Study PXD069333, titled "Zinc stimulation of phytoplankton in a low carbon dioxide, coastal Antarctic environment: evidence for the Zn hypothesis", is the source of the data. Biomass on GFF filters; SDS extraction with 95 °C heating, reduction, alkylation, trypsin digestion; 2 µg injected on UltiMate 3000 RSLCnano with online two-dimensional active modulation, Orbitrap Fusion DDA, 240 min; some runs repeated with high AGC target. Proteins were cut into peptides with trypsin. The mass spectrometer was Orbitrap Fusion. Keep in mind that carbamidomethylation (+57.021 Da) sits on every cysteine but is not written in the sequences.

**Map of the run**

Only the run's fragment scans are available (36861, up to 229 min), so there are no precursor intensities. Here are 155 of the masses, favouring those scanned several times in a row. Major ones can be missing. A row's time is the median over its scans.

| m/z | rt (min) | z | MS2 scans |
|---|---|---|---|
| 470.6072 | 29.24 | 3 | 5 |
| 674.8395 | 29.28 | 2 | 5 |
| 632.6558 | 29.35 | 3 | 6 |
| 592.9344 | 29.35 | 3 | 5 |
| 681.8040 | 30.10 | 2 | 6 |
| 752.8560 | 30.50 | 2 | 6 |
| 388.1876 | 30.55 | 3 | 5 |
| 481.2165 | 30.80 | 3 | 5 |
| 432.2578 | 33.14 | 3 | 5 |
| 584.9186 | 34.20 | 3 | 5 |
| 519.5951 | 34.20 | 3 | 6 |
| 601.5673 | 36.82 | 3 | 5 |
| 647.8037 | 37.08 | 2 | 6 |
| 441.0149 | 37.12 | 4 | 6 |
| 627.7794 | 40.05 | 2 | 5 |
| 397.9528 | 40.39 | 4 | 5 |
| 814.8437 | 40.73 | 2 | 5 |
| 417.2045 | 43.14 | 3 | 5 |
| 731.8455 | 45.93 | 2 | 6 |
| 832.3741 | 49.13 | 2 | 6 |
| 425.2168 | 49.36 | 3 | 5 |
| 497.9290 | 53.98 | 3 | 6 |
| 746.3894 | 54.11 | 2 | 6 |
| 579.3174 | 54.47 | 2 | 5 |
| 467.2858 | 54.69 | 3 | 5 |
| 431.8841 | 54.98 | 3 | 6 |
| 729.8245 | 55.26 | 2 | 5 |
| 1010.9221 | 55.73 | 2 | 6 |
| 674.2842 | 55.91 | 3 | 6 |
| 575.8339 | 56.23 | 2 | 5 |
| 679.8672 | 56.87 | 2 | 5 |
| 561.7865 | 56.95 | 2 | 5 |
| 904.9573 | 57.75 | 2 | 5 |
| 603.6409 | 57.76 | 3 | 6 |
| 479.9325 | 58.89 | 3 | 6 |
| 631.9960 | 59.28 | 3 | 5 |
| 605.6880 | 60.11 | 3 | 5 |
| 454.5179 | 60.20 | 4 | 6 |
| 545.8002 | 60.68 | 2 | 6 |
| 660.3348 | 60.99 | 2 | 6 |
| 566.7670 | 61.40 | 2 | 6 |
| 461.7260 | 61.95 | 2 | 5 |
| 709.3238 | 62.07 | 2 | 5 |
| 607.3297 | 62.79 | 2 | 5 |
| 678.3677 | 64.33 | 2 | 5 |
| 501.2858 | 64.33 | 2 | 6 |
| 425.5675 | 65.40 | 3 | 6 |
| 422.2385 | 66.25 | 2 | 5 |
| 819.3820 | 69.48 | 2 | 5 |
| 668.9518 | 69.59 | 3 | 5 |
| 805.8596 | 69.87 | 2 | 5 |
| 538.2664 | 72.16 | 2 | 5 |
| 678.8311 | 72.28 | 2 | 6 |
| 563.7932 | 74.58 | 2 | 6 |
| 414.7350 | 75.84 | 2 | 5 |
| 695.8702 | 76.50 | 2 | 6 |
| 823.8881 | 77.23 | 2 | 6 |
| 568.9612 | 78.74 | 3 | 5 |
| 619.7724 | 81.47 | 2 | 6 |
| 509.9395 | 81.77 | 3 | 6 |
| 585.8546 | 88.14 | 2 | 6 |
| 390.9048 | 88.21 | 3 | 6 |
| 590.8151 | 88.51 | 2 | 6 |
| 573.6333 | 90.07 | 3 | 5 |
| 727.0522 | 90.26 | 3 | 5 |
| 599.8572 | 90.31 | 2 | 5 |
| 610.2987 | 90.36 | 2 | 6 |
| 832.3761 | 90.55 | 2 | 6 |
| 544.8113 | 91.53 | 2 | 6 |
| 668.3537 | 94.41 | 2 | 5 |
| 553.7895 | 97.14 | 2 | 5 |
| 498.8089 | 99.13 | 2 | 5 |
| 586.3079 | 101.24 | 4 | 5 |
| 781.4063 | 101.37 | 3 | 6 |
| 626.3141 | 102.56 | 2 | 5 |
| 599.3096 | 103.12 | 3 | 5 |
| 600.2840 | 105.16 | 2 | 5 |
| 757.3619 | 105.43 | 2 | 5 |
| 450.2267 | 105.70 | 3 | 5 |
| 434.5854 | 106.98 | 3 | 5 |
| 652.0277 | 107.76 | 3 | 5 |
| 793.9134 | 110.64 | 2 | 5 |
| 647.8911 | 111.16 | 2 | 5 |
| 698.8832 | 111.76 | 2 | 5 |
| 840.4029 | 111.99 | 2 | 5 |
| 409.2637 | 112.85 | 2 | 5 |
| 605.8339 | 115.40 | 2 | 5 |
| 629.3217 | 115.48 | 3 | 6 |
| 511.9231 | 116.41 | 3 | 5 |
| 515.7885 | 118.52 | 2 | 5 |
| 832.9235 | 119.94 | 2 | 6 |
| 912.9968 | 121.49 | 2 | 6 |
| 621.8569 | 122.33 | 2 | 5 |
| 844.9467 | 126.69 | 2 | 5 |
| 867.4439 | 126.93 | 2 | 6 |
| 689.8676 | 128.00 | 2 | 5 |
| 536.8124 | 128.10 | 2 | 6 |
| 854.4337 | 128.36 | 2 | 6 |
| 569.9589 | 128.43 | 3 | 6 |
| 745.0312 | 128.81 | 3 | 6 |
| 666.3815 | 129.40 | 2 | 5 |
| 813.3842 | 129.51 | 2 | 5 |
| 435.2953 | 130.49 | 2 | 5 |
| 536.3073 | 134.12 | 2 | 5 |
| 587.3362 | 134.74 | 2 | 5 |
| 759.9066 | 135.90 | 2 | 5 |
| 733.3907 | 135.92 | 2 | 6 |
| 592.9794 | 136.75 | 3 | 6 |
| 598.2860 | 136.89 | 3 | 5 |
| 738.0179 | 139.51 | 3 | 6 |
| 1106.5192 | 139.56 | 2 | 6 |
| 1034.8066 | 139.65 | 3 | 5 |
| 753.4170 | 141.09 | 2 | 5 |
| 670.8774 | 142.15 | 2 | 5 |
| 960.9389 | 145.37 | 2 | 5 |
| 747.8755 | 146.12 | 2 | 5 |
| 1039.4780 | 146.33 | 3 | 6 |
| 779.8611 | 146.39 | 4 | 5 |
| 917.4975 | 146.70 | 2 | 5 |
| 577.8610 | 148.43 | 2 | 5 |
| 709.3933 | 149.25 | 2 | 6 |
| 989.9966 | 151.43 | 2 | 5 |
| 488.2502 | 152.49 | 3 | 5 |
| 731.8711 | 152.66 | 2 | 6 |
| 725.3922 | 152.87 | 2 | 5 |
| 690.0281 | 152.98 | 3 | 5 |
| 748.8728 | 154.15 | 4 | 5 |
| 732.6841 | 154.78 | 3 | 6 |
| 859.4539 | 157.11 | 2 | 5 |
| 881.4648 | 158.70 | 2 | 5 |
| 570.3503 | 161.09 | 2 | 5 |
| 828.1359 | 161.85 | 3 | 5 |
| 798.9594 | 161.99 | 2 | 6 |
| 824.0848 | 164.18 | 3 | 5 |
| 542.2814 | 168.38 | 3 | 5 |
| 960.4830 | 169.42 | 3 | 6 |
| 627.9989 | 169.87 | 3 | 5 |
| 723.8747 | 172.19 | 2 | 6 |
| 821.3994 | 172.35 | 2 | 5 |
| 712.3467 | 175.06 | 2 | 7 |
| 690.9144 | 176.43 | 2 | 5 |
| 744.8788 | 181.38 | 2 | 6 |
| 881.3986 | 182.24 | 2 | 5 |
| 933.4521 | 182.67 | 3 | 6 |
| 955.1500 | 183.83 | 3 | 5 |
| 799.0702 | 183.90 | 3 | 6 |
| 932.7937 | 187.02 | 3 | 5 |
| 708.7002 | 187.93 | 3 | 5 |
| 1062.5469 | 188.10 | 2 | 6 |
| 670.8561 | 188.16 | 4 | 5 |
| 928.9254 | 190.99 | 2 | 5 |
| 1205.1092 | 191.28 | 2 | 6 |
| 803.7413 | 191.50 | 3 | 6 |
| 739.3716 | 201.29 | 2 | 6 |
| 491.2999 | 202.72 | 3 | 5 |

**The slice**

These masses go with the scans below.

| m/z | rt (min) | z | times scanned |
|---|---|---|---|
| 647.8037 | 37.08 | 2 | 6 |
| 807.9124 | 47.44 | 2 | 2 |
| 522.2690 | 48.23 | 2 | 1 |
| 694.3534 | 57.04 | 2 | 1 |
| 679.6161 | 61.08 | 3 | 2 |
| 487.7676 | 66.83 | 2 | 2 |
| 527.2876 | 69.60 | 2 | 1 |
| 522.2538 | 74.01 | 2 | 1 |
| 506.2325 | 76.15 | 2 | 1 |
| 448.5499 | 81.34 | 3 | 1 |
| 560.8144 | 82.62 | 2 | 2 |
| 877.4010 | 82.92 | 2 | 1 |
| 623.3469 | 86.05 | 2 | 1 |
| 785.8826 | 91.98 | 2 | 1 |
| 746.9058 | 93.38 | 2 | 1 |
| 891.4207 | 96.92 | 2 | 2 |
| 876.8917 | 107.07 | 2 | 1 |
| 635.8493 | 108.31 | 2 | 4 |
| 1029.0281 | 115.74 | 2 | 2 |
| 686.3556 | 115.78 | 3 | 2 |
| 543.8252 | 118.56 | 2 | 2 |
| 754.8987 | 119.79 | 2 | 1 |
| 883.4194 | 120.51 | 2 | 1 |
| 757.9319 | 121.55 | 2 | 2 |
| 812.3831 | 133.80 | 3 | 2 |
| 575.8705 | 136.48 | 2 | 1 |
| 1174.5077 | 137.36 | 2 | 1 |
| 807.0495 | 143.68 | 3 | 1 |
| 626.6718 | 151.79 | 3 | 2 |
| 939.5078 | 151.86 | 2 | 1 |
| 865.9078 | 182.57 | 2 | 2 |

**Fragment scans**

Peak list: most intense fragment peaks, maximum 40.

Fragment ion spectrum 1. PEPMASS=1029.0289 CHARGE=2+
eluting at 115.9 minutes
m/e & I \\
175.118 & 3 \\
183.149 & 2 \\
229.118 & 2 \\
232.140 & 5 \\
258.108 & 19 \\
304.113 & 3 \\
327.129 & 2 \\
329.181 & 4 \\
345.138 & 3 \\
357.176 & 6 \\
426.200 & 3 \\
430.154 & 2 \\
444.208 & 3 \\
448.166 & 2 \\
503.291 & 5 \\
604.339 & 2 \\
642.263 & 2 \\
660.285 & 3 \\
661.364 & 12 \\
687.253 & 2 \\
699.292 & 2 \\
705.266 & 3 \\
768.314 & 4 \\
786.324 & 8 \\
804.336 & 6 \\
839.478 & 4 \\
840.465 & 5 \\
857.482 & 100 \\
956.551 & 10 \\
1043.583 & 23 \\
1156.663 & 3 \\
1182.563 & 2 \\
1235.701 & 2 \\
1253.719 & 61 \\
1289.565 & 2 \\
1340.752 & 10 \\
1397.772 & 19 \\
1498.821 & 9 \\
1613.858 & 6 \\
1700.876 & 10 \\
Proposed peptide: GAEVSDTGSPISVPVGTGTLGR
How sure: 99%
Matched peaks: 175.118 (y1), 229.118 (internal EV), 232.140 (y2), 258.108 (b3), 304.113 (internal SDT), 329.181 (a4), 357.176 (b4), 426.200 (b5-H2O), 444.208 (b5), 503.291 (y5), 604.339 (y6), 660.285 (b7), 661.364 (y7), 699.292 (b8-H2O), 786.324 (b9-H2O), 804.336 (b9), 839.478 (y9-H2O), 857.482 (y9), 956.551 (y10), 1043.583 (y11), 1156.663 (y12), 1182.563 (b13-H2O), 1235.701 (y13-H2O), 1253.719 (y13), 1340.752 (y14), 1397.772 (y15), 1498.821 (y16), 1613.858 (y17), 1700.876 (y18)

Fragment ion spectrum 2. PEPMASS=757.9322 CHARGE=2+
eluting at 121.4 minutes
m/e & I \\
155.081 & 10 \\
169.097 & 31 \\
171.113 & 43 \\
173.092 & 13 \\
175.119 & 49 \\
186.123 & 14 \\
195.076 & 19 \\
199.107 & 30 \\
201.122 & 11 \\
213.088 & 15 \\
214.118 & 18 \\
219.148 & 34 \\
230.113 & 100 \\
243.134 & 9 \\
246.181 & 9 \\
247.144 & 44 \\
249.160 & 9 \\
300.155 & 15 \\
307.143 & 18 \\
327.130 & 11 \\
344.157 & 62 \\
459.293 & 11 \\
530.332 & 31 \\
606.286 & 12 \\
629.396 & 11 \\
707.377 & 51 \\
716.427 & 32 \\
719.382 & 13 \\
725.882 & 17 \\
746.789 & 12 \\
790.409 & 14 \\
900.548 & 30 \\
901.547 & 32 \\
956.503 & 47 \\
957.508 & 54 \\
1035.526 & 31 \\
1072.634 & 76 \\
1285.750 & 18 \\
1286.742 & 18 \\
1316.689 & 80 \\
Proposed peptide: TQNVTAALSVANVVK
How sure: 99%
Matched peaks: 213.088 (b2-NH3), 230.113 (b2), 246.181 (y2), 327.130 (b3-NH3), 344.157 (b3), 459.293 (y4), 530.332 (y5), 629.396 (y6), 716.427 (y7), 900.548 (y9), 901.547 (y9 13C), 1072.634 (y11), 1285.750 (y13), 1286.742 (y13 13C)

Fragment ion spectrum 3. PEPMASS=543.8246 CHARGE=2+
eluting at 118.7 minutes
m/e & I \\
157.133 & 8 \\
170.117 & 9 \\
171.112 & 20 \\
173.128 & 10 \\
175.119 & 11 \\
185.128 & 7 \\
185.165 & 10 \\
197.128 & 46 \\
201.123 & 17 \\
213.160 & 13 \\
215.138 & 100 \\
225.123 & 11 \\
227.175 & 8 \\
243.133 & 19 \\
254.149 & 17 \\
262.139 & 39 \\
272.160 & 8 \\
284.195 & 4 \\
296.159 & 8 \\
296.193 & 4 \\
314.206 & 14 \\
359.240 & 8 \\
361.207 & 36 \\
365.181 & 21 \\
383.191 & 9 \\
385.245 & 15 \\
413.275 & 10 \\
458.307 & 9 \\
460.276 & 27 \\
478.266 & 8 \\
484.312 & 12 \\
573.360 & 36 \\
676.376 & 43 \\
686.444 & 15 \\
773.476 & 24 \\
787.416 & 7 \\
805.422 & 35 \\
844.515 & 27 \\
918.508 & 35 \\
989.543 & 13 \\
Proposed peptide: EIASLLVVDK
How sure: 99%
Matched peaks: 157.133 (internal IA-CO), 173.128 (internal SL-CO), 185.128 (internal IA), 185.165 (internal LV-CO), 201.123 (internal SL), 213.160 (internal LV), 215.138 (a2), 225.123 (b2-H2O), 227.175 (internal LL), 243.133 (b2), 254.149 (internal IAS-H2O), 262.139 (y2), 272.160 (internal IAS), 296.159 (b3-H2O), 314.206 (internal SLL), 361.207 (y3), 383.191 (b4-H2O), 385.245 (internal IASL), 413.275 (internal SLLV), 460.276 (y4), 573.360 (y5), 686.444 (y6), 773.476 (y7), 844.515 (y8)
Probably co-isolated: VALESMVLAR, 2+, precursor 544.81. Ions: 171.112 (b2), 175.119 (y1), 284.195 (b3), 359.240 (y3), 458.307 (y4), 676.376 (y6), 805.422 (y7), 918.508 (y8), 989.543 (y9)

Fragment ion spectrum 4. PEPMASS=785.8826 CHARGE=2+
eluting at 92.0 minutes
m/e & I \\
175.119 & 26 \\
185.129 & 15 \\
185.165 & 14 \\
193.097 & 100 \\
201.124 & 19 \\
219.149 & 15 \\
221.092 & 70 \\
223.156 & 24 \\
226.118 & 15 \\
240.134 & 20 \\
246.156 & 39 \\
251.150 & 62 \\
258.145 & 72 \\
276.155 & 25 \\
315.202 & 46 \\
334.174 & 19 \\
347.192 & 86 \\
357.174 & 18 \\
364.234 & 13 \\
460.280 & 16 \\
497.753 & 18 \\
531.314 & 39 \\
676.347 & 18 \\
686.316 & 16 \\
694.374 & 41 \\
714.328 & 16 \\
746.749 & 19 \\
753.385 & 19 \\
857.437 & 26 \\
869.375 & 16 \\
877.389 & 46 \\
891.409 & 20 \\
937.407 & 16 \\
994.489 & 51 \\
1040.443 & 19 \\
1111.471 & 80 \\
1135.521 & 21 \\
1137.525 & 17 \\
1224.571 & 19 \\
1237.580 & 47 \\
Proposed peptide: GYIDQHYYAIAEK
How sure: 99%
Matched peaks: 185.129 (internal AI), 193.097 (a2), 221.092 (b2), 258.145 (y2-H2O), 276.155 (y2), 334.174 (b3), 347.192 (y3), 357.174 (internal IDQ), 460.280 (y4), 497.753 (y8++), 531.314 (y5), 694.374 (y6), 714.328 (b6), 857.437 (y7), 877.389 (b7), 994.489 (y8), 1040.443 (b8), 1111.471 (b9), 1224.571 (b10), 1237.580 (y10)

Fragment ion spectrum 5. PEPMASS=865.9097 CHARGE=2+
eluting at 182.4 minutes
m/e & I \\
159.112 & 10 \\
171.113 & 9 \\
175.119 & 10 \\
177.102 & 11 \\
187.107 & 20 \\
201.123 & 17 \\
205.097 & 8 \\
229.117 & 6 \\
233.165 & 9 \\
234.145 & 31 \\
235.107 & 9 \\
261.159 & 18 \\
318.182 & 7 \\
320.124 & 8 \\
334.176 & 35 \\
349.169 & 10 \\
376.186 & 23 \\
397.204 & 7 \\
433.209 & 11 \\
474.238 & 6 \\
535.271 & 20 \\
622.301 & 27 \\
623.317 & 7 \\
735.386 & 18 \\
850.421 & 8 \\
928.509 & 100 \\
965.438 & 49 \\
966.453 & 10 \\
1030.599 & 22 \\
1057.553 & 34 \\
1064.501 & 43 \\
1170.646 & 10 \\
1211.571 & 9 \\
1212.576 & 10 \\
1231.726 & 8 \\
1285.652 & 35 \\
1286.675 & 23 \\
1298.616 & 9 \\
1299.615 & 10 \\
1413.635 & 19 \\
Proposed peptide: IGFDSFVDDLSSVDSK
How sure: 99%
Matched peaks: 171.113 (b2), 234.145 (y2), 318.182 (b3), 320.124 (internal GFD), 334.176 (internal SFV), 349.169 (y3), 433.209 (b4), 535.271 (y5), 622.301 (y6), 735.386 (y7), 850.421 (y8), 965.438 (y9), 1064.501 (y10), 1211.571 (y11), 1212.576 (y11 13C), 1298.616 (y12), 1299.615 (y12 13C), 1413.635 (y13)

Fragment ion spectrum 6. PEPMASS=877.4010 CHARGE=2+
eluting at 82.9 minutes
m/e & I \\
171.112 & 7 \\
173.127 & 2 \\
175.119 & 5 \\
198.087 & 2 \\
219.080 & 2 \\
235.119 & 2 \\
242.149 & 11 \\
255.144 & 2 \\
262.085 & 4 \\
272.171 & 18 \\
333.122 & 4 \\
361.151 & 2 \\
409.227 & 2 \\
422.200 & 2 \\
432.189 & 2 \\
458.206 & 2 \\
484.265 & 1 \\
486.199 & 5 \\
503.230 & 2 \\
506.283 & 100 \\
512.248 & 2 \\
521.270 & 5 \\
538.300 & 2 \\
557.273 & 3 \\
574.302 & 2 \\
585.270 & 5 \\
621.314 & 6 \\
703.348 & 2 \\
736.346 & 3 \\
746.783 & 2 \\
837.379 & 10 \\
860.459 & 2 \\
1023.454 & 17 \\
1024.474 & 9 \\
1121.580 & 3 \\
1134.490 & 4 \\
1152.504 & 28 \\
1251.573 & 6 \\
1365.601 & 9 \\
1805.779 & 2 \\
Proposed peptide: WAMNVEWTDDPHPR
How sure: 90%
Matched peaks: 175.119 (y1), 235.119 (internal PH), 255.144 (y2-NH3), 272.171 (y2), 409.227 (y3), 503.230 (y8-H2O++), 506.283 (y4), 621.314 (y5), 736.346 (y6), 837.379 (y7), 1023.454 (y8), 1134.490 (y9-H2O), 1152.504 (y9), 1251.573 (y10), 1365.601 (y11)

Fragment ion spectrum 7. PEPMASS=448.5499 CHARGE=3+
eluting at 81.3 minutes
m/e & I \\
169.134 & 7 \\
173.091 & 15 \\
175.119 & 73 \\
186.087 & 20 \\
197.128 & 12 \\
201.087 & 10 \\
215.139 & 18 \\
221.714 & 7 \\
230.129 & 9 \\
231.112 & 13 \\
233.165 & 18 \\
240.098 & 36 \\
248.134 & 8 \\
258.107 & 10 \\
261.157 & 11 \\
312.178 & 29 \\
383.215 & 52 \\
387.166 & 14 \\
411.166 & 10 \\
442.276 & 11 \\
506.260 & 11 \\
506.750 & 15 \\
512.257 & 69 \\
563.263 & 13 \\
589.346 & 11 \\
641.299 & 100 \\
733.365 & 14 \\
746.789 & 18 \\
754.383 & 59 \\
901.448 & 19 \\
Proposed peptide: GGAEQFLEEAHR
How sure: 99%
Matched peaks: 173.091 (internal AE-CO), 175.119 (y1), 186.087 (b3), 201.087 (internal AE), 233.165 (internal FL-CO), 240.098 (internal EQ-H2O), 258.107 (internal EQ), 261.157 (internal FL), 312.178 (y2), 383.215 (y3), 506.750 (y8-NH3++), 512.257 (y4), 641.299 (y5), 754.383 (y6), 901.448 (y7)

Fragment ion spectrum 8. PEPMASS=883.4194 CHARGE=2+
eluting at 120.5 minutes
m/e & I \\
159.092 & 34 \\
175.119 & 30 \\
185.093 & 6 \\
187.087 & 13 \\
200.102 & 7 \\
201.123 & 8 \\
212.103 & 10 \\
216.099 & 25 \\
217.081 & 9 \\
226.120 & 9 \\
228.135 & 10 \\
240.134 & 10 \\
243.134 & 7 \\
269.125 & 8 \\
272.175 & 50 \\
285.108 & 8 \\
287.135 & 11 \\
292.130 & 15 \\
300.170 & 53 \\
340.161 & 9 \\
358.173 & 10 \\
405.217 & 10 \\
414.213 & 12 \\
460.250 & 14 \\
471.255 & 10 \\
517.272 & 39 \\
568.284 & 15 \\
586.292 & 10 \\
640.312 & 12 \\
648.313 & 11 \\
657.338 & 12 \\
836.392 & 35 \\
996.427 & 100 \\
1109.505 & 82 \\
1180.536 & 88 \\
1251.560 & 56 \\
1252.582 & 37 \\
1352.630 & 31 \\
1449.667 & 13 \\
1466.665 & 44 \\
Proposed peptide: LWNTAAICSTMGPSTR
How sure: 99%
Matched peaks: 159.092 (imm(W)), 175.119 (y1), 185.093 (internal PS), 216.099 (internal NT), 269.125 (internal NTA-H2O), 272.175 (a2), 287.135 (internal NTA), 300.170 (b2), 358.173 (internal NTAA), 414.213 (b3), 460.250 (y4), 517.272 (y5), 568.284 (b5-H2O), 586.292 (b5), 640.312 (b6-NH3), 648.313 (y6), 657.338 (b6), 836.392 (y8), 996.427 (y9), 1109.505 (y10), 1180.536 (y11), 1251.560 (y12), 1352.630 (y13), 1466.665 (y14)

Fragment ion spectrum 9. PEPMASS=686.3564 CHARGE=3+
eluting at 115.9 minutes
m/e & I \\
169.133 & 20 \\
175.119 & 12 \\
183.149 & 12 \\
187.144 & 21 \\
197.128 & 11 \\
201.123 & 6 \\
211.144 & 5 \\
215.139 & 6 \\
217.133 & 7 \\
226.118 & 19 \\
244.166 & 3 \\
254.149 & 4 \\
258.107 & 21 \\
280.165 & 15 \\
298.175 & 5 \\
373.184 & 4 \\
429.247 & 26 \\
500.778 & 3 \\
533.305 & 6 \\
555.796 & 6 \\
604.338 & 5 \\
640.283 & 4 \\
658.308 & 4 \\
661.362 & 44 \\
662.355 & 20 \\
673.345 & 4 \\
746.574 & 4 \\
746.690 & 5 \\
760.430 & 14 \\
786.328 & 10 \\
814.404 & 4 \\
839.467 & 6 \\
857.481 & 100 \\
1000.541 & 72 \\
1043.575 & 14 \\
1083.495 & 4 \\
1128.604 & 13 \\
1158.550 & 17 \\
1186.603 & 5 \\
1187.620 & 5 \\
The same neutral mass as scan 1, in a different charge state and at about the same time. The peaks in common include scan 1's b3, y1, y6, y7, y9 and y11.
Proposed peptide: GAEVSDTGSPISVPVGTGTLGR
How sure: 90%
Matched peaks: 169.133 (internal VP-CO), 175.119 (y1), 183.149 (internal PI-CO), 187.144 (internal TL-CO), 197.128 (internal VP), 201.123 (internal IS), 211.144 (internal PI), 215.139 (internal TL), 254.149 (internal PVG), 258.107 (b3), 280.165 (internal SPI-H2O), 298.175 (internal SPI), 429.247 (y9++), 604.338 (y6), 661.362 (y7), 760.430 (y8), 786.328 (b9-H2O), 839.467 (y9-H2O), 857.481 (y9), 1043.575 (y11), 1083.495 (b12-H2O)

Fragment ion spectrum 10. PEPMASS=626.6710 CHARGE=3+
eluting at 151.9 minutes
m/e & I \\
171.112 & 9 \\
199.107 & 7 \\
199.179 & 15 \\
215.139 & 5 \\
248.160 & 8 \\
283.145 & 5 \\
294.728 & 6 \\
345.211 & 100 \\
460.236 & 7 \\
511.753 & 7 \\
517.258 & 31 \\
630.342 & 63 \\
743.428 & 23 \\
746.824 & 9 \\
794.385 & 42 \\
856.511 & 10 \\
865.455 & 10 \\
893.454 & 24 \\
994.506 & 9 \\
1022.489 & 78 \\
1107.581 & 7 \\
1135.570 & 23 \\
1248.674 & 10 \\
Proposed peptide: unassigned

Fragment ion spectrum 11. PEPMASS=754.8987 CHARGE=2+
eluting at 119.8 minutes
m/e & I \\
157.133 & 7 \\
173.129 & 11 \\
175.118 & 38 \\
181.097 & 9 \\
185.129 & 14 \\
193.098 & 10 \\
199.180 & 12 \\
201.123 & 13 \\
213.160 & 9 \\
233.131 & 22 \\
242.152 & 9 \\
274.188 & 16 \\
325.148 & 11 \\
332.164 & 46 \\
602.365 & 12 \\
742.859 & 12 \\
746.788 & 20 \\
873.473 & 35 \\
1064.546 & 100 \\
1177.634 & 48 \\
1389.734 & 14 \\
Proposed peptide: IAM[+15.9949]IGSGNFGSALVR
How sure: 90%
Matched peaks: 157.133 (a2), 175.118 (y1), 185.129 (b2), 213.160 (internal LV), 274.188 (y2), 332.164 (b3), 602.365 (y6), 1064.546 (y11), 1177.634 (y12)

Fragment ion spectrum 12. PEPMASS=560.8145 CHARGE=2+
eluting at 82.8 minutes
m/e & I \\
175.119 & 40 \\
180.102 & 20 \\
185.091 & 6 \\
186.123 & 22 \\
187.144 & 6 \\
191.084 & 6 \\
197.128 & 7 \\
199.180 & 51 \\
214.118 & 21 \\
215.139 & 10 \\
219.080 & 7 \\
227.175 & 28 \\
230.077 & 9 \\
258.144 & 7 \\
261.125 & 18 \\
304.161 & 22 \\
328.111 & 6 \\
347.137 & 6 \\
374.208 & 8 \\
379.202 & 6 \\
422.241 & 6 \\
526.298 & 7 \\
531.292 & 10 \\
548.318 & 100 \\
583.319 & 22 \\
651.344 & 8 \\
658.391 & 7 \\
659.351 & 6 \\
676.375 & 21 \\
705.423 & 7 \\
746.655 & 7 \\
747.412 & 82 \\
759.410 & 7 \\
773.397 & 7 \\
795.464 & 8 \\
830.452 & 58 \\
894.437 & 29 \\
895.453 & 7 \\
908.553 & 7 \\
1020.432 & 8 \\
Proposed peptide: LLM[+15.9949]AQPYIR
How sure: 99%
Matched peaks: 175.119 (y1), 191.084 (internal M[+15.9949]A-CO), 199.180 (a2), 219.080 (internal M[+15.9949]A), 227.175 (b2), 261.125 (internal LM[+15.9949]), 347.137 (internal M[+15.9949]AQ), 374.208 (b3), 531.292 (y4-NH3), 548.318 (y4), 659.351 (y5-NH3), 676.375 (y5), 747.412 (y6), 830.452 (y7-CH4SO), 894.437 (y7)

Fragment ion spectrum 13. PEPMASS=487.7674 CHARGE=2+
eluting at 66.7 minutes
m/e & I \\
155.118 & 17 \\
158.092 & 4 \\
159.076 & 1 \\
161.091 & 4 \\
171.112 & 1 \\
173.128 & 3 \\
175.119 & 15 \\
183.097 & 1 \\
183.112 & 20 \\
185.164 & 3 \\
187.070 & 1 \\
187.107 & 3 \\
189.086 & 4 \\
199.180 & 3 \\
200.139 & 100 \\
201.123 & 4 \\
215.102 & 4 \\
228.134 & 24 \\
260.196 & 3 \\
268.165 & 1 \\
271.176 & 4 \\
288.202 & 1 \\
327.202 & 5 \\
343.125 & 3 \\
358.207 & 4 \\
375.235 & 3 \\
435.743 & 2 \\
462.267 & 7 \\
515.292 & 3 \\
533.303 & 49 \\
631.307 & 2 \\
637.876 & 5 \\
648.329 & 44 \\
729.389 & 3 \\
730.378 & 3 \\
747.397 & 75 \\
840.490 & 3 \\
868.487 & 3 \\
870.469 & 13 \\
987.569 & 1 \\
Proposed peptide: NIVDASSLR
How sure: 99%
Matched peaks: 158.092 (y1-NH3), 159.076 (internal AS), 173.128 (internal SL-CO), 175.119 (y1), 183.112 (internal SL-H2O), 187.070 (internal DA), 187.107 (internal VD-CO), 200.139 (a2), 201.123 (internal SL), 215.102 (internal VD), 228.134 (b2), 271.176 (y2-NH3), 288.202 (y2), 327.202 (b3), 358.207 (y3-NH3), 375.235 (y3), 462.267 (y4), 515.292 (y5-H2O), 533.303 (y5), 631.307 (y6-NH3), 648.329 (y6), 729.389 (y7-H2O), 730.378 (y7-NH3), 747.397 (y7)

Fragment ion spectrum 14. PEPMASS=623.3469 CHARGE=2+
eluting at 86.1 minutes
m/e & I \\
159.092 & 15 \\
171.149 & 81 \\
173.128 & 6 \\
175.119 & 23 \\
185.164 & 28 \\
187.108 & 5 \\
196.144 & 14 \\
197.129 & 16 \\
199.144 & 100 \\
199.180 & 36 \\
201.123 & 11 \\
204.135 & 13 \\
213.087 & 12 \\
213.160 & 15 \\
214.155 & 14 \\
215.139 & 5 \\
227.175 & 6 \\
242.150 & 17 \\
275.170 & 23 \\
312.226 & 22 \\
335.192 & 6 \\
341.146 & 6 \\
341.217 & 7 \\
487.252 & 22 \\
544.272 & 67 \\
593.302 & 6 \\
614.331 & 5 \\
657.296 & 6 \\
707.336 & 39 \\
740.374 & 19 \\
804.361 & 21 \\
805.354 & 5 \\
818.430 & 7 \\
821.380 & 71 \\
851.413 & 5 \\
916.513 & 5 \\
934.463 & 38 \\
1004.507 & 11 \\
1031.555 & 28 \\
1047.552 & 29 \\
Proposed peptide: VVLINYGPDAGK
How sure: 99%
Matched peaks: 171.149 (a2), 185.164 (internal VL-CO), 187.108 (y2-NH3), 199.144 (b2), 199.180 (internal LI-CO), 204.135 (y2), 213.087 (internal PD), 213.160 (internal VL), 227.175 (internal LI), 275.170 (y3), 312.226 (b3), 341.146 (internal GPDA), 341.217 (internal LIN), 487.252 (y5), 544.272 (y6), 707.336 (y7), 821.380 (y8), 934.463 (y9), 1047.552 (y10)

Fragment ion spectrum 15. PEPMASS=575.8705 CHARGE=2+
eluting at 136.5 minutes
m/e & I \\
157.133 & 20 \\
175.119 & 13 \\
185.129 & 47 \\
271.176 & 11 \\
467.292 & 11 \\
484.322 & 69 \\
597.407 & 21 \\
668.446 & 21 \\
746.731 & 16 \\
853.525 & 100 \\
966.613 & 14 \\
Proposed peptide: LALGQALPVIR
How sure: 99%
Matched peaks: 157.133 (a2), 175.119 (y1), 185.129 (b2), 271.176 (y2-NH3), 484.322 (y4), 597.407 (y5), 668.446 (y6), 853.525 (y8), 966.613 (y9)

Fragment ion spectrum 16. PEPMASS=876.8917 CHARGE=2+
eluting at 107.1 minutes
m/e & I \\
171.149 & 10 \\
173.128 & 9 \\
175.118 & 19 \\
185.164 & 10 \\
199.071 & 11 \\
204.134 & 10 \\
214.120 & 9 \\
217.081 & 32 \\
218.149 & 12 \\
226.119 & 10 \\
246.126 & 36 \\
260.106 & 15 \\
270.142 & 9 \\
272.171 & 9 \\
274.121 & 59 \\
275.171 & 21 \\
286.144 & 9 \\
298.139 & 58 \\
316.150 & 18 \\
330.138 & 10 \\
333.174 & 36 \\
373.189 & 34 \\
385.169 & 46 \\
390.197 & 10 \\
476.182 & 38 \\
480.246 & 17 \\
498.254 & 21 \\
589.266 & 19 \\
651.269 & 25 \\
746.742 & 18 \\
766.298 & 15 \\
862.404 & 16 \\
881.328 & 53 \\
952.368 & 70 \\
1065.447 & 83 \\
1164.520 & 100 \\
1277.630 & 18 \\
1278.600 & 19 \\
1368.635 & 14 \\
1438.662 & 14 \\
Proposed peptide: DTVCIVLADDTCDAGK
How sure: 99%
Matched peaks: 199.071 (b2-H2O), 204.134 (y2), 217.081 (b2), 246.126 (internal CI-CO), 260.106 (internal VC), 274.121 (internal CI), 275.171 (y3), 298.139 (b3-H2O), 316.150 (b3), 373.189 (internal VCI), 390.197 (y4), 476.182 (b4), 589.266 (b5), 651.269 (y6), 766.298 (y7), 881.328 (y8), 952.368 (y9), 1065.447 (y10), 1164.520 (y11)

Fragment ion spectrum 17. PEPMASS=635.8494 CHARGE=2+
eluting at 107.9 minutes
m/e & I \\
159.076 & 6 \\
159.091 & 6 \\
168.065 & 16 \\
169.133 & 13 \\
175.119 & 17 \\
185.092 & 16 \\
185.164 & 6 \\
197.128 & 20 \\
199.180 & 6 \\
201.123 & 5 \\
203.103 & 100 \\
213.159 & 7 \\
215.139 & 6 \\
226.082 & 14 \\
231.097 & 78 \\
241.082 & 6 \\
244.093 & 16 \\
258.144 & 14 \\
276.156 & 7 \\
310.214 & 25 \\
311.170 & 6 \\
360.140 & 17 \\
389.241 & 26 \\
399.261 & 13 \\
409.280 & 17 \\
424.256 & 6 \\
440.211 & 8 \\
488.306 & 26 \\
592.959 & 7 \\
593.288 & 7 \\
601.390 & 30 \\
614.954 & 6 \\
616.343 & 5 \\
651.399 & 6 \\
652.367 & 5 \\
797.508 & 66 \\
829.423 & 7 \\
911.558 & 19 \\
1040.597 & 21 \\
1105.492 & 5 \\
Proposed peptide: TEENPVLVLEK
How sure: 99%
Matched peaks: 169.133 (internal PV-CO), 185.164 (internal VL-CO), 197.128 (internal PV), 203.103 (a2), 213.159 (internal VL), 226.082 (internal EN-H2O), 231.097 (b2), 244.093 (internal EN), 258.144 (y2-H2O), 276.156 (y2), 310.214 (internal PVL), 311.170 (internal NPV), 360.140 (b3), 389.241 (y3), 399.261 (y7++), 409.280 (internal PVLV), 424.256 (internal NPVL), 440.211 (internal ENPV), 488.306 (y4), 601.390 (y5), 797.508 (y7), 911.558 (y8), 1040.597 (y9)

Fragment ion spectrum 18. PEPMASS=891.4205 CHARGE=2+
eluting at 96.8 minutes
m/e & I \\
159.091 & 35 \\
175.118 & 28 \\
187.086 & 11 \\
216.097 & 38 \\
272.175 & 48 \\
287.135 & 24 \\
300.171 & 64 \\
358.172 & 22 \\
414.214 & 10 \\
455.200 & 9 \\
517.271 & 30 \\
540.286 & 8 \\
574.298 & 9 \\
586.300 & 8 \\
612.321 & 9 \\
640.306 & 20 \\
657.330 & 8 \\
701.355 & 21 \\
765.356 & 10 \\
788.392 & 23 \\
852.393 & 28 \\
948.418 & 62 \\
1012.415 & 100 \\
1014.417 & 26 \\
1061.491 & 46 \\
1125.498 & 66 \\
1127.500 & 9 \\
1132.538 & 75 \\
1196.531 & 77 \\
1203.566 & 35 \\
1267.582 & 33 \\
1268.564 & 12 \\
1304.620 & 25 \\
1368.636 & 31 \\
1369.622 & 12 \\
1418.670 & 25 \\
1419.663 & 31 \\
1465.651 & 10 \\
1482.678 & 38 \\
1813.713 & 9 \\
Against scan 8, this peptide measures about 16.00 Da heavier. Shared peaks include scan 8's b2, b3, b5, b6, y1 and y5. Moved by the same mass: that scan's y8 to 852.393, y9 to 1012.415, y10 to 1125.498, y11 to 1196.531, y12 to 1267.582.
Proposed peptide: LWNTAAICSTM[+15.9949]GPSTR
How sure: 99%
Matched peaks: 159.091 (imm(W)), 175.118 (y1), 216.097 (internal NT), 272.175 (a2), 287.135 (internal NTA), 300.171 (b2), 358.172 (internal NTAA), 414.214 (b3), 517.271 (y5), 586.300 (b5), 640.306 (b6-NH3), 657.330 (b6), 701.355 (y7-CH4SO), 765.356 (y7), 788.392 (y8-CH4SO), 852.393 (y8), 948.418 (y9-CH4SO), 1012.415 (y9), 1125.498 (y10), 1132.538 (y11-CH4SO), 1196.531 (y11), 1267.582 (y12), 1304.620 (y13-CH4SO), 1368.636 (y13), 1418.670 (y14-CH4SO), 1419.663 (b13), 1465.651 (y14-NH3), 1482.678 (y14)

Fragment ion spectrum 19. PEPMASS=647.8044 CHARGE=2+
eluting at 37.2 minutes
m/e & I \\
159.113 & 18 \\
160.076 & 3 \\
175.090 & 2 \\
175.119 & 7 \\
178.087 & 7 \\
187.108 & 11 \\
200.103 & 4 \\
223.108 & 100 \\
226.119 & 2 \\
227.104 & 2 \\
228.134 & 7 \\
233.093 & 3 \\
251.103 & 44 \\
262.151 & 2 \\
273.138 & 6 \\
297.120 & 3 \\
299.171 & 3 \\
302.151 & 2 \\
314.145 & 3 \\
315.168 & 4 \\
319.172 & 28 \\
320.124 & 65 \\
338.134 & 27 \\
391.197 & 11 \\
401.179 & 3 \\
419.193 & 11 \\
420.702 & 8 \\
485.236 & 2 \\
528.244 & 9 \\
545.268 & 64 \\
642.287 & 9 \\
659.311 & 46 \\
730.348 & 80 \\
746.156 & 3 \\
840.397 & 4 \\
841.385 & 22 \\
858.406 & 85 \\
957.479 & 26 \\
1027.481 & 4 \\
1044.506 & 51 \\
Proposed peptide: SYSVQANPEGSR
How sure: 99%
Matched peaks: 159.113 (internal SV-CO), 175.119 (y1), 187.108 (internal SV), 200.103 (internal QA), 223.108 (a2), 227.104 (internal PE), 228.134 (internal VQ), 233.093 (b2-H2O), 251.103 (b2), 262.151 (y2), 299.171 (internal VQA), 314.145 (internal QAN), 315.168 (internal SVQ), 319.172 (y3), 320.124 (b3-H2O), 338.134 (b3), 419.193 (b4-H2O), 420.702 (y8-H2O++), 528.244 (y5-NH3), 545.268 (y5), 642.287 (y6-NH3), 659.311 (y6), 730.348 (y7), 840.397 (y8-H2O), 841.385 (y8-NH3), 858.406 (y8), 957.479 (y9), 1027.481 (y10-NH3), 1044.506 (y10)

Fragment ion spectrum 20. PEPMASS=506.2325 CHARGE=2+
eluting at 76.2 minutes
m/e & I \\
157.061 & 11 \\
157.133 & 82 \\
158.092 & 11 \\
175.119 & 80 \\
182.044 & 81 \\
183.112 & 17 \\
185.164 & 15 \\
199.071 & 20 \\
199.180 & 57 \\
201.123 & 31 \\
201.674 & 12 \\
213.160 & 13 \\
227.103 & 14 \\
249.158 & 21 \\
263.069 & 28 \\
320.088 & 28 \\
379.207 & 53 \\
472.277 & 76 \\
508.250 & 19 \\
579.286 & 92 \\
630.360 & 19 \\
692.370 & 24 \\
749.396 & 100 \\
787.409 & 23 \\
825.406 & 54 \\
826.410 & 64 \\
Proposed peptide: DM[+15.9949]GLAEFGR
How sure: 99%
Matched peaks: 158.092 (y1-NH3), 175.119 (y1), 199.071 (b2-CH4SO), 263.069 (b2), 320.088 (b3), 379.207 (y3), 508.250 (y4), 579.286 (y5), 692.370 (y6), 749.396 (y7)

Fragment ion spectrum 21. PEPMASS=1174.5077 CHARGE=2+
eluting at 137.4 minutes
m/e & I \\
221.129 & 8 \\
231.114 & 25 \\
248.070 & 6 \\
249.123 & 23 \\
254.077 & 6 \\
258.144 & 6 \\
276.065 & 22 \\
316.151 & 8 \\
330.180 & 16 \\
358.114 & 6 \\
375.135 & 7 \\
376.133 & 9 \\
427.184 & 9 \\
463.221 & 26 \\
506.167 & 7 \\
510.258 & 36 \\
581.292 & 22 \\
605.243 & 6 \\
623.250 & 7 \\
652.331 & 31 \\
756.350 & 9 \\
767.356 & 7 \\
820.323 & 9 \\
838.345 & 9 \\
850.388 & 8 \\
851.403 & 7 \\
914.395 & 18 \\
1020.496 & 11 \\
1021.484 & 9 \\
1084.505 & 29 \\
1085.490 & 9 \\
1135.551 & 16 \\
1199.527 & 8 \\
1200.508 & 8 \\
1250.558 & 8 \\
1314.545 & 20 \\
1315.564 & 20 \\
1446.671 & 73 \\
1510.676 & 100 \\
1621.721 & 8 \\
Proposed peptide: FTVDCSQPVDDGIM[+15.9949]DAASFEK
How sure: 99%
Matched peaks: 221.129 (a2), 231.114 (b2-H2O), 248.070 (internal CS), 249.123 (b2), 258.144 (y2-H2O), 276.065 (internal DC), 316.151 (internal TVD), 330.180 (b3-H2O), 375.135 (internal VDC), 427.184 (internal PVDD), 463.221 (b4), 510.258 (y4), 581.292 (y5), 605.243 (b5-H2O), 623.250 (b5), 652.331 (y6), 767.356 (y7), 820.323 (b7-H2O), 838.345 (b7), 914.395 (y8), 1020.496 (y10-CH4SO), 1084.505 (y10), 1199.527 (y11), 1250.558 (y12-CH4SO), 1314.545 (y12), 1446.671 (y14-CH4SO), 1510.676 (y14), 1621.721 (y15-NH3)

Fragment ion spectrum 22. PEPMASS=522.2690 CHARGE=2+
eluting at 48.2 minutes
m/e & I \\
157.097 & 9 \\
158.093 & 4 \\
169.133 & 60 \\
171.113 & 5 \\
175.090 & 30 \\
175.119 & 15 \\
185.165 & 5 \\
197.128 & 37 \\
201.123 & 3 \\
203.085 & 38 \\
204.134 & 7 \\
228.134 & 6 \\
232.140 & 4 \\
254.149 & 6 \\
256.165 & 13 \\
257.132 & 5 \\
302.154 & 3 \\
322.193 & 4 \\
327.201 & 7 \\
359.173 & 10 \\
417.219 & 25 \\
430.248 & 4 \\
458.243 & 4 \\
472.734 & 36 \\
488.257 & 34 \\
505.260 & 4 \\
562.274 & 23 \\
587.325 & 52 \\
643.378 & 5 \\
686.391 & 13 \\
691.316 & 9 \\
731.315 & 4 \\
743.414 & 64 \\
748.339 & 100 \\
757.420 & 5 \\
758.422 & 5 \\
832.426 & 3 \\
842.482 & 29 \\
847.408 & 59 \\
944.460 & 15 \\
Proposed peptide: VPVGEGCLGR
How sure: 99%
Matched peaks: 157.097 (internal VG), 158.093 (y1-NH3), 169.133 (a2), 171.113 (internal LG), 175.119 (y1), 197.128 (b2), 232.140 (y2), 254.149 (internal PVG), 472.734 (y9++), 505.260 (y4), 562.274 (y5), 691.316 (y6), 731.315 (y7-NH3), 748.339 (y7), 847.408 (y8), 944.460 (y9)

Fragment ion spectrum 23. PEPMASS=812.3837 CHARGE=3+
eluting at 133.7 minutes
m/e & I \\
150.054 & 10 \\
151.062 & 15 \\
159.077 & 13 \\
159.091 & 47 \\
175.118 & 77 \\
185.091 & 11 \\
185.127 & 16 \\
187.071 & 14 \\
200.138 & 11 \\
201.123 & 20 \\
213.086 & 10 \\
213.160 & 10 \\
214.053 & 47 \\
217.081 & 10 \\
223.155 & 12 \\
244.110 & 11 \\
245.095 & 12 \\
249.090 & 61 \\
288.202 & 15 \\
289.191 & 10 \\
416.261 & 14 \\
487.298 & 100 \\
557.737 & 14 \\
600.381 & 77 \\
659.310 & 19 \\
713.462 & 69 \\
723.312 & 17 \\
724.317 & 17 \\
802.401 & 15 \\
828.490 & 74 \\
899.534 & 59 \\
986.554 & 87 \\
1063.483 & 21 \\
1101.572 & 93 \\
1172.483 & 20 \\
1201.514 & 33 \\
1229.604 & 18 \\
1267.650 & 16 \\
Proposed peptide: TM[+15.9949]PM[+15.9949]HIADNAGYDSADLIAQLR
How sure: 99%
Matched peaks: 159.077 (internal SA), 175.118 (y1), 185.091 (b2-CH4SO), 185.127 (internal IA), 187.071 (internal AD), 245.095 (internal M[+15.9949]P), 249.090 (b2), 288.202 (y2), 416.261 (y3), 487.298 (y4), 557.737 (b10++), 600.381 (y5), 713.462 (y6), 828.490 (y7), 899.534 (y8), 986.554 (y9)

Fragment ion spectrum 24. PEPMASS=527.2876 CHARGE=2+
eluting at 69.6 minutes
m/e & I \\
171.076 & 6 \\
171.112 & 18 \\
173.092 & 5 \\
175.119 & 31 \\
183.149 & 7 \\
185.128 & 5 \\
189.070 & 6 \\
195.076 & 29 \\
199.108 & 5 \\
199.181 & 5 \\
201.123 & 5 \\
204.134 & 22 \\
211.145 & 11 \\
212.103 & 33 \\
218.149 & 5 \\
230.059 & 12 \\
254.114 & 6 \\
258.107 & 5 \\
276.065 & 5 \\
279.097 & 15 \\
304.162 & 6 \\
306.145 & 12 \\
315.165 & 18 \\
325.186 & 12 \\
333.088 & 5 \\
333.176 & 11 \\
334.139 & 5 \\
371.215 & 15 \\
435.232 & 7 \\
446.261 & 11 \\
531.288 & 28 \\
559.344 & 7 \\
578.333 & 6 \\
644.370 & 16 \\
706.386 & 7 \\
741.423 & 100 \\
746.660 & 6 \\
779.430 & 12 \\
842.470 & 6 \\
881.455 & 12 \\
Proposed peptide: NPTPLNLER
How sure: 99%
Matched peaks: 171.112 (internal PT-CO), 175.119 (y1), 183.149 (internal PL-CO), 195.076 (b2-NH3), 199.108 (internal PT), 211.145 (internal PL), 212.103 (b2), 304.162 (y2), 325.186 (internal PLN), 371.215 (y6++), 531.288 (y4), 644.370 (y5), 741.423 (y6), 842.470 (y7)

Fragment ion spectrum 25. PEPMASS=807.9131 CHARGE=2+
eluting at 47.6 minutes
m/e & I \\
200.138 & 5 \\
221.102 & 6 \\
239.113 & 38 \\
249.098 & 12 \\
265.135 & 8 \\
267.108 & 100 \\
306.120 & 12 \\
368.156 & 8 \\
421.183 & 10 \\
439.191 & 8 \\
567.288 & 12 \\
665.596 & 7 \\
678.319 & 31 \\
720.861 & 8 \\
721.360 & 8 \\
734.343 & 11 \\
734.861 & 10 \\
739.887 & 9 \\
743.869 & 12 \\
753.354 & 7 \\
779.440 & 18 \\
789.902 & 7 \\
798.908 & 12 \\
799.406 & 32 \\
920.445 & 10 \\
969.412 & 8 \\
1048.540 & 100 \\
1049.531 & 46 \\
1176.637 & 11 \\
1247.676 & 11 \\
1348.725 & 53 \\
Proposed peptide: HETAKPGDNVGLNIK with a sodium ion in place of a proton (+21.982 Da) (unlocalised)
How sure: 90%
Matched peaks: 200.138 (internal AK), 239.113 (a2), 249.098 (b2-H2O), 267.108 (b2), 368.156 (b3), 421.183 (b4-H2O), 439.191 (b4), 567.288 (b5), 678.319 (b13++), 721.360 (b7), 734.861 (b14++), 798.908 (parent-H2O++), 799.406 (parent-NH3++), 1048.540 (y10), 1176.637 (y11), 1247.676 (y12), 1348.725 (y13)

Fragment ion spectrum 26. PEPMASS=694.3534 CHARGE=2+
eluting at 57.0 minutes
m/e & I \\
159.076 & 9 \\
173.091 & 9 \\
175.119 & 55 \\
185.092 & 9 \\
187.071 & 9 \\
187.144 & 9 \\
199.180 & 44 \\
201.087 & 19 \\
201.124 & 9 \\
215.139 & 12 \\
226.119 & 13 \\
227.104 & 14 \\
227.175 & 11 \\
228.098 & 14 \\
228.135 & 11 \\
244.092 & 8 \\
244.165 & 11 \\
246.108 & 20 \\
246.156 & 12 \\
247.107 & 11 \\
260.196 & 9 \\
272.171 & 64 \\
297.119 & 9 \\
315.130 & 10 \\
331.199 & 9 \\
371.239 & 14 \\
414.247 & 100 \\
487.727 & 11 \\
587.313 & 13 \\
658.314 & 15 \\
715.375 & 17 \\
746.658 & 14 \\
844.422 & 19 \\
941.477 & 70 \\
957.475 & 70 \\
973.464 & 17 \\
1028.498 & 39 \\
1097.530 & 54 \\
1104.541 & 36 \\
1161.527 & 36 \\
Proposed peptide: TGSISPSVEDPAAR with an M+1 precursor
How sure: 90%
Matched peaks: 159.076 (b2), 175.119 (y1), 228.098 (b3-H2O), 246.108 (b3), 246.156 (y2), 414.247 (y4), 658.314 (y6), 844.422 (y8), 941.477 (y9), 1028.498 (y10)

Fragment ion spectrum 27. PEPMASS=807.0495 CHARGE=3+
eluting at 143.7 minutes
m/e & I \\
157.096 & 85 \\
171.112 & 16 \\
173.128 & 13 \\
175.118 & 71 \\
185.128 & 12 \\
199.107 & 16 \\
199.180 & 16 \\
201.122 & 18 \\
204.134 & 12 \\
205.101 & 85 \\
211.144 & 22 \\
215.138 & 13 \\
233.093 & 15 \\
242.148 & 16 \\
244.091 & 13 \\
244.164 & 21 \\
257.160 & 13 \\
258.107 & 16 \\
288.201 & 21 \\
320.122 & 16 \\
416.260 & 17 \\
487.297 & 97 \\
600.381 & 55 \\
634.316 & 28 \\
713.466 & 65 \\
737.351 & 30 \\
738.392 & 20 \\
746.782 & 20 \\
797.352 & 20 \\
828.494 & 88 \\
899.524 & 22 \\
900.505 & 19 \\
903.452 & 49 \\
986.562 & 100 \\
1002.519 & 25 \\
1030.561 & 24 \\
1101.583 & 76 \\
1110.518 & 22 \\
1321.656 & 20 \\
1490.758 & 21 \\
Relative to scan 23, the neutral mass is about 16.00 Da lighter. Shared peaks include that scan's y2, y3, y4, y5, y6, y7, y8 and y9. Shifted by that mass: that scan's b2 to 233.093.
Proposed peptide: TMPM[+15.9949]HIADNAGYDSADLIAQLR
How sure: 95%
Matched peaks: 175.118 (y1), 185.128 (internal IA), 205.101 (a2), 233.093 (b2), 242.148 (internal QL), 288.201 (y2), 416.260 (y3), 487.297 (y4), 600.381 (y5), 713.466 (y6), 828.494 (y7), 899.524 (y8), 903.452 (y17++), 986.562 (y9), 1101.583 (y10), 1321.656 (y12)

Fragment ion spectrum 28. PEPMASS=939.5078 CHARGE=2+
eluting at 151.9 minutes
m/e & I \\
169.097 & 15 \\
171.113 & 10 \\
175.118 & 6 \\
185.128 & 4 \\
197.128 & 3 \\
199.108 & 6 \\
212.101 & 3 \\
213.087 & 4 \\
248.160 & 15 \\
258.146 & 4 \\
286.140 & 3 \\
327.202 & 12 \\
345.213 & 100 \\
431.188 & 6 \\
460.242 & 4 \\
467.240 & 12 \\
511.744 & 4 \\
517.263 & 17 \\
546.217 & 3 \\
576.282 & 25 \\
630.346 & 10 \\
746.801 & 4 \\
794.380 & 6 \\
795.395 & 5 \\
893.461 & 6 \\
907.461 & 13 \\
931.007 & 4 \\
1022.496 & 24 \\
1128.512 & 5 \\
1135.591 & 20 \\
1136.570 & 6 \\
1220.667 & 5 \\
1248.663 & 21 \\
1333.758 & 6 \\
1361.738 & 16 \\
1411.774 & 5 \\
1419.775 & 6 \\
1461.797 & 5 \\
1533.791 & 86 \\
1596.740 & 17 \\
Proposed peptide: unknown

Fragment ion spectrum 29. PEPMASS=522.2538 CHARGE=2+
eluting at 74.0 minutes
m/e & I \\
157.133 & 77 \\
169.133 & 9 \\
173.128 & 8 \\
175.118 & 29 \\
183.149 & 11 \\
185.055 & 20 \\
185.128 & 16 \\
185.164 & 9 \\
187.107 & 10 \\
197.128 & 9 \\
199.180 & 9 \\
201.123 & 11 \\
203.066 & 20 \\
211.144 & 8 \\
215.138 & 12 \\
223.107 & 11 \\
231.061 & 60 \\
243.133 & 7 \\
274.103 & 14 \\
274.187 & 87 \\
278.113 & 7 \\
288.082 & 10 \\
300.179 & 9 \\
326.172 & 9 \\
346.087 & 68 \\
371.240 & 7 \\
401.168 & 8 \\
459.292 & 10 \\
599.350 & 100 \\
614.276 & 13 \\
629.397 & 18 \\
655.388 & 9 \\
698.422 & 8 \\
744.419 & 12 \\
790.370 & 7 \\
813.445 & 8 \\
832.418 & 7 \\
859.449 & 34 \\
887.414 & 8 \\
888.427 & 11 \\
Proposed peptide: DDDVPLDVR
How sure: 99%
Matched peaks: 169.133 (internal VP-CO), 175.118 (y1), 183.149 (internal PL-CO), 197.128 (internal VP), 203.066 (a2), 211.144 (internal PL), 231.061 (b2), 274.187 (y2), 300.179 (y5++), 326.172 (internal PLD), 346.087 (b3), 599.350 (y5), 698.422 (y6), 813.445 (y7)

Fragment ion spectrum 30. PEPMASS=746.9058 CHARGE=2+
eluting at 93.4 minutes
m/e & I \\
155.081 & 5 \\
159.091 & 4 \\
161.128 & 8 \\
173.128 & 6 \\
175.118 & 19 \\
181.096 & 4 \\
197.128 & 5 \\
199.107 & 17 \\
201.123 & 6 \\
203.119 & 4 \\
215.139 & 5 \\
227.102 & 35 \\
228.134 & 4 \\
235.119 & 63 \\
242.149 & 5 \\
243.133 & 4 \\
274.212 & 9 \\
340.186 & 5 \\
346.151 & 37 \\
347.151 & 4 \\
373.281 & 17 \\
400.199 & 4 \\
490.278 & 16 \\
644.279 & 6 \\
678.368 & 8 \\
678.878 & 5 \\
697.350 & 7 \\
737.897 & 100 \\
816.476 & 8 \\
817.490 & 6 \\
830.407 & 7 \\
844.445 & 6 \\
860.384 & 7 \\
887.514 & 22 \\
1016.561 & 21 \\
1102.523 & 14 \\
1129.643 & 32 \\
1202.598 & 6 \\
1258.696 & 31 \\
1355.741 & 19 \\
Proposed peptide: not identified

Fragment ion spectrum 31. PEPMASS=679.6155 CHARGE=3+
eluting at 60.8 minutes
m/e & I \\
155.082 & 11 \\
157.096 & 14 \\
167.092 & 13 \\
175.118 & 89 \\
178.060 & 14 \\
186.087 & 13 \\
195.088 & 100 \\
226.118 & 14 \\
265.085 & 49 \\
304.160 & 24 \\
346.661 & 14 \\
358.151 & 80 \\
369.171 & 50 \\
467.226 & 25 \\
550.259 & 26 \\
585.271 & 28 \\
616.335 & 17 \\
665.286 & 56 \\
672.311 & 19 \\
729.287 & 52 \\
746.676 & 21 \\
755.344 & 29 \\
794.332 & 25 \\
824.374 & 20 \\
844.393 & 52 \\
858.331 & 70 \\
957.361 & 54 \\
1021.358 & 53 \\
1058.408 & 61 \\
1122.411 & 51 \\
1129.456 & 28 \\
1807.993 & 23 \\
Proposed peptide: GHYFNVTAGTMEDM[+15.9949]YER
How sure: 90%
Matched peaks: 167.092 (a2), 175.118 (y1), 195.088 (b2), 304.160 (y2), 358.151 (b3), 467.226 (y3), 550.259 (y4-CH4SO), 665.286 (y5-CH4SO), 729.287 (y5), 794.332 (y6-CH4SO), 858.331 (y6)

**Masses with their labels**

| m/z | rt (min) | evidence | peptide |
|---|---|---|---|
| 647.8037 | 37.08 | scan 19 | SYSVQANPEGSR |
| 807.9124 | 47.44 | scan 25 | HETAKPGDNVGLNIK with a sodium ion in place of a proton (+21.982 Da) (unlocalised) |
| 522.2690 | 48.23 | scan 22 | VPVGEGCLGR |
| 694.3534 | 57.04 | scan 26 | TGSISPSVEDPAAR with an M+1 precursor |
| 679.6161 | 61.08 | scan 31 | GHYFNVTAGTMEDM[+15.9949]YER |
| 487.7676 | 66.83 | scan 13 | NIVDASSLR |
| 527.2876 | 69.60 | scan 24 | NPTPLNLER |
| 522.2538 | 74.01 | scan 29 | DDDVPLDVR |
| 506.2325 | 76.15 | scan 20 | DM[+15.9949]GLAEFGR |
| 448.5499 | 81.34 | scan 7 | GGAEQFLEEAHR |
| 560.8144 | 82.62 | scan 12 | LLM[+15.9949]AQPYIR |
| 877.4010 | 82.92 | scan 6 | WAMNVEWTDDPHPR |
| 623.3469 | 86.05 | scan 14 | VVLINYGPDAGK |
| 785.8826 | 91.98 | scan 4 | GYIDQHYYAIAEK |
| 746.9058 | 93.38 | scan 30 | unassigned |
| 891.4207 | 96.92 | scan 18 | LWNTAAICSTM[+15.9949]GPSTR |
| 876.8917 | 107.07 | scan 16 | DTVCIVLADDTCDAGK |
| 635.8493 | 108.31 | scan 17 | TEENPVLVLEK |
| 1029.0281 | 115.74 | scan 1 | GAEVSDTGSPISVPVGTGTLGR |
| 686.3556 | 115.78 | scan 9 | GAEVSDTGSPISVPVGTGTLGR |
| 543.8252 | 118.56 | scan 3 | EIASLLVVDK |
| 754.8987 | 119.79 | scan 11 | IAM[+15.9949]IGSGNFGSALVR |
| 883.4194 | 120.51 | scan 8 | LWNTAAICSTMGPSTR |
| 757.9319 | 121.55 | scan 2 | TQNVTAALSVANVVK |
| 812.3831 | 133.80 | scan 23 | TM[+15.9949]PM[+15.9949]HIADNAGYDSADLIAQLR |
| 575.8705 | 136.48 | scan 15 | LALGQALPVIR |
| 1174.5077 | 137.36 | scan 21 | FTVDCSQPVDDGIM[+15.9949]DAASFEK |
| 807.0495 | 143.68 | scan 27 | TMPM[+15.9949]HIADNAGYDSADLIAQLR |
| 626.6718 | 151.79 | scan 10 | unassigned |
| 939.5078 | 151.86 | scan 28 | unassigned |
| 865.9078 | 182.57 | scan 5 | IGFDSFVDDLSSVDSK |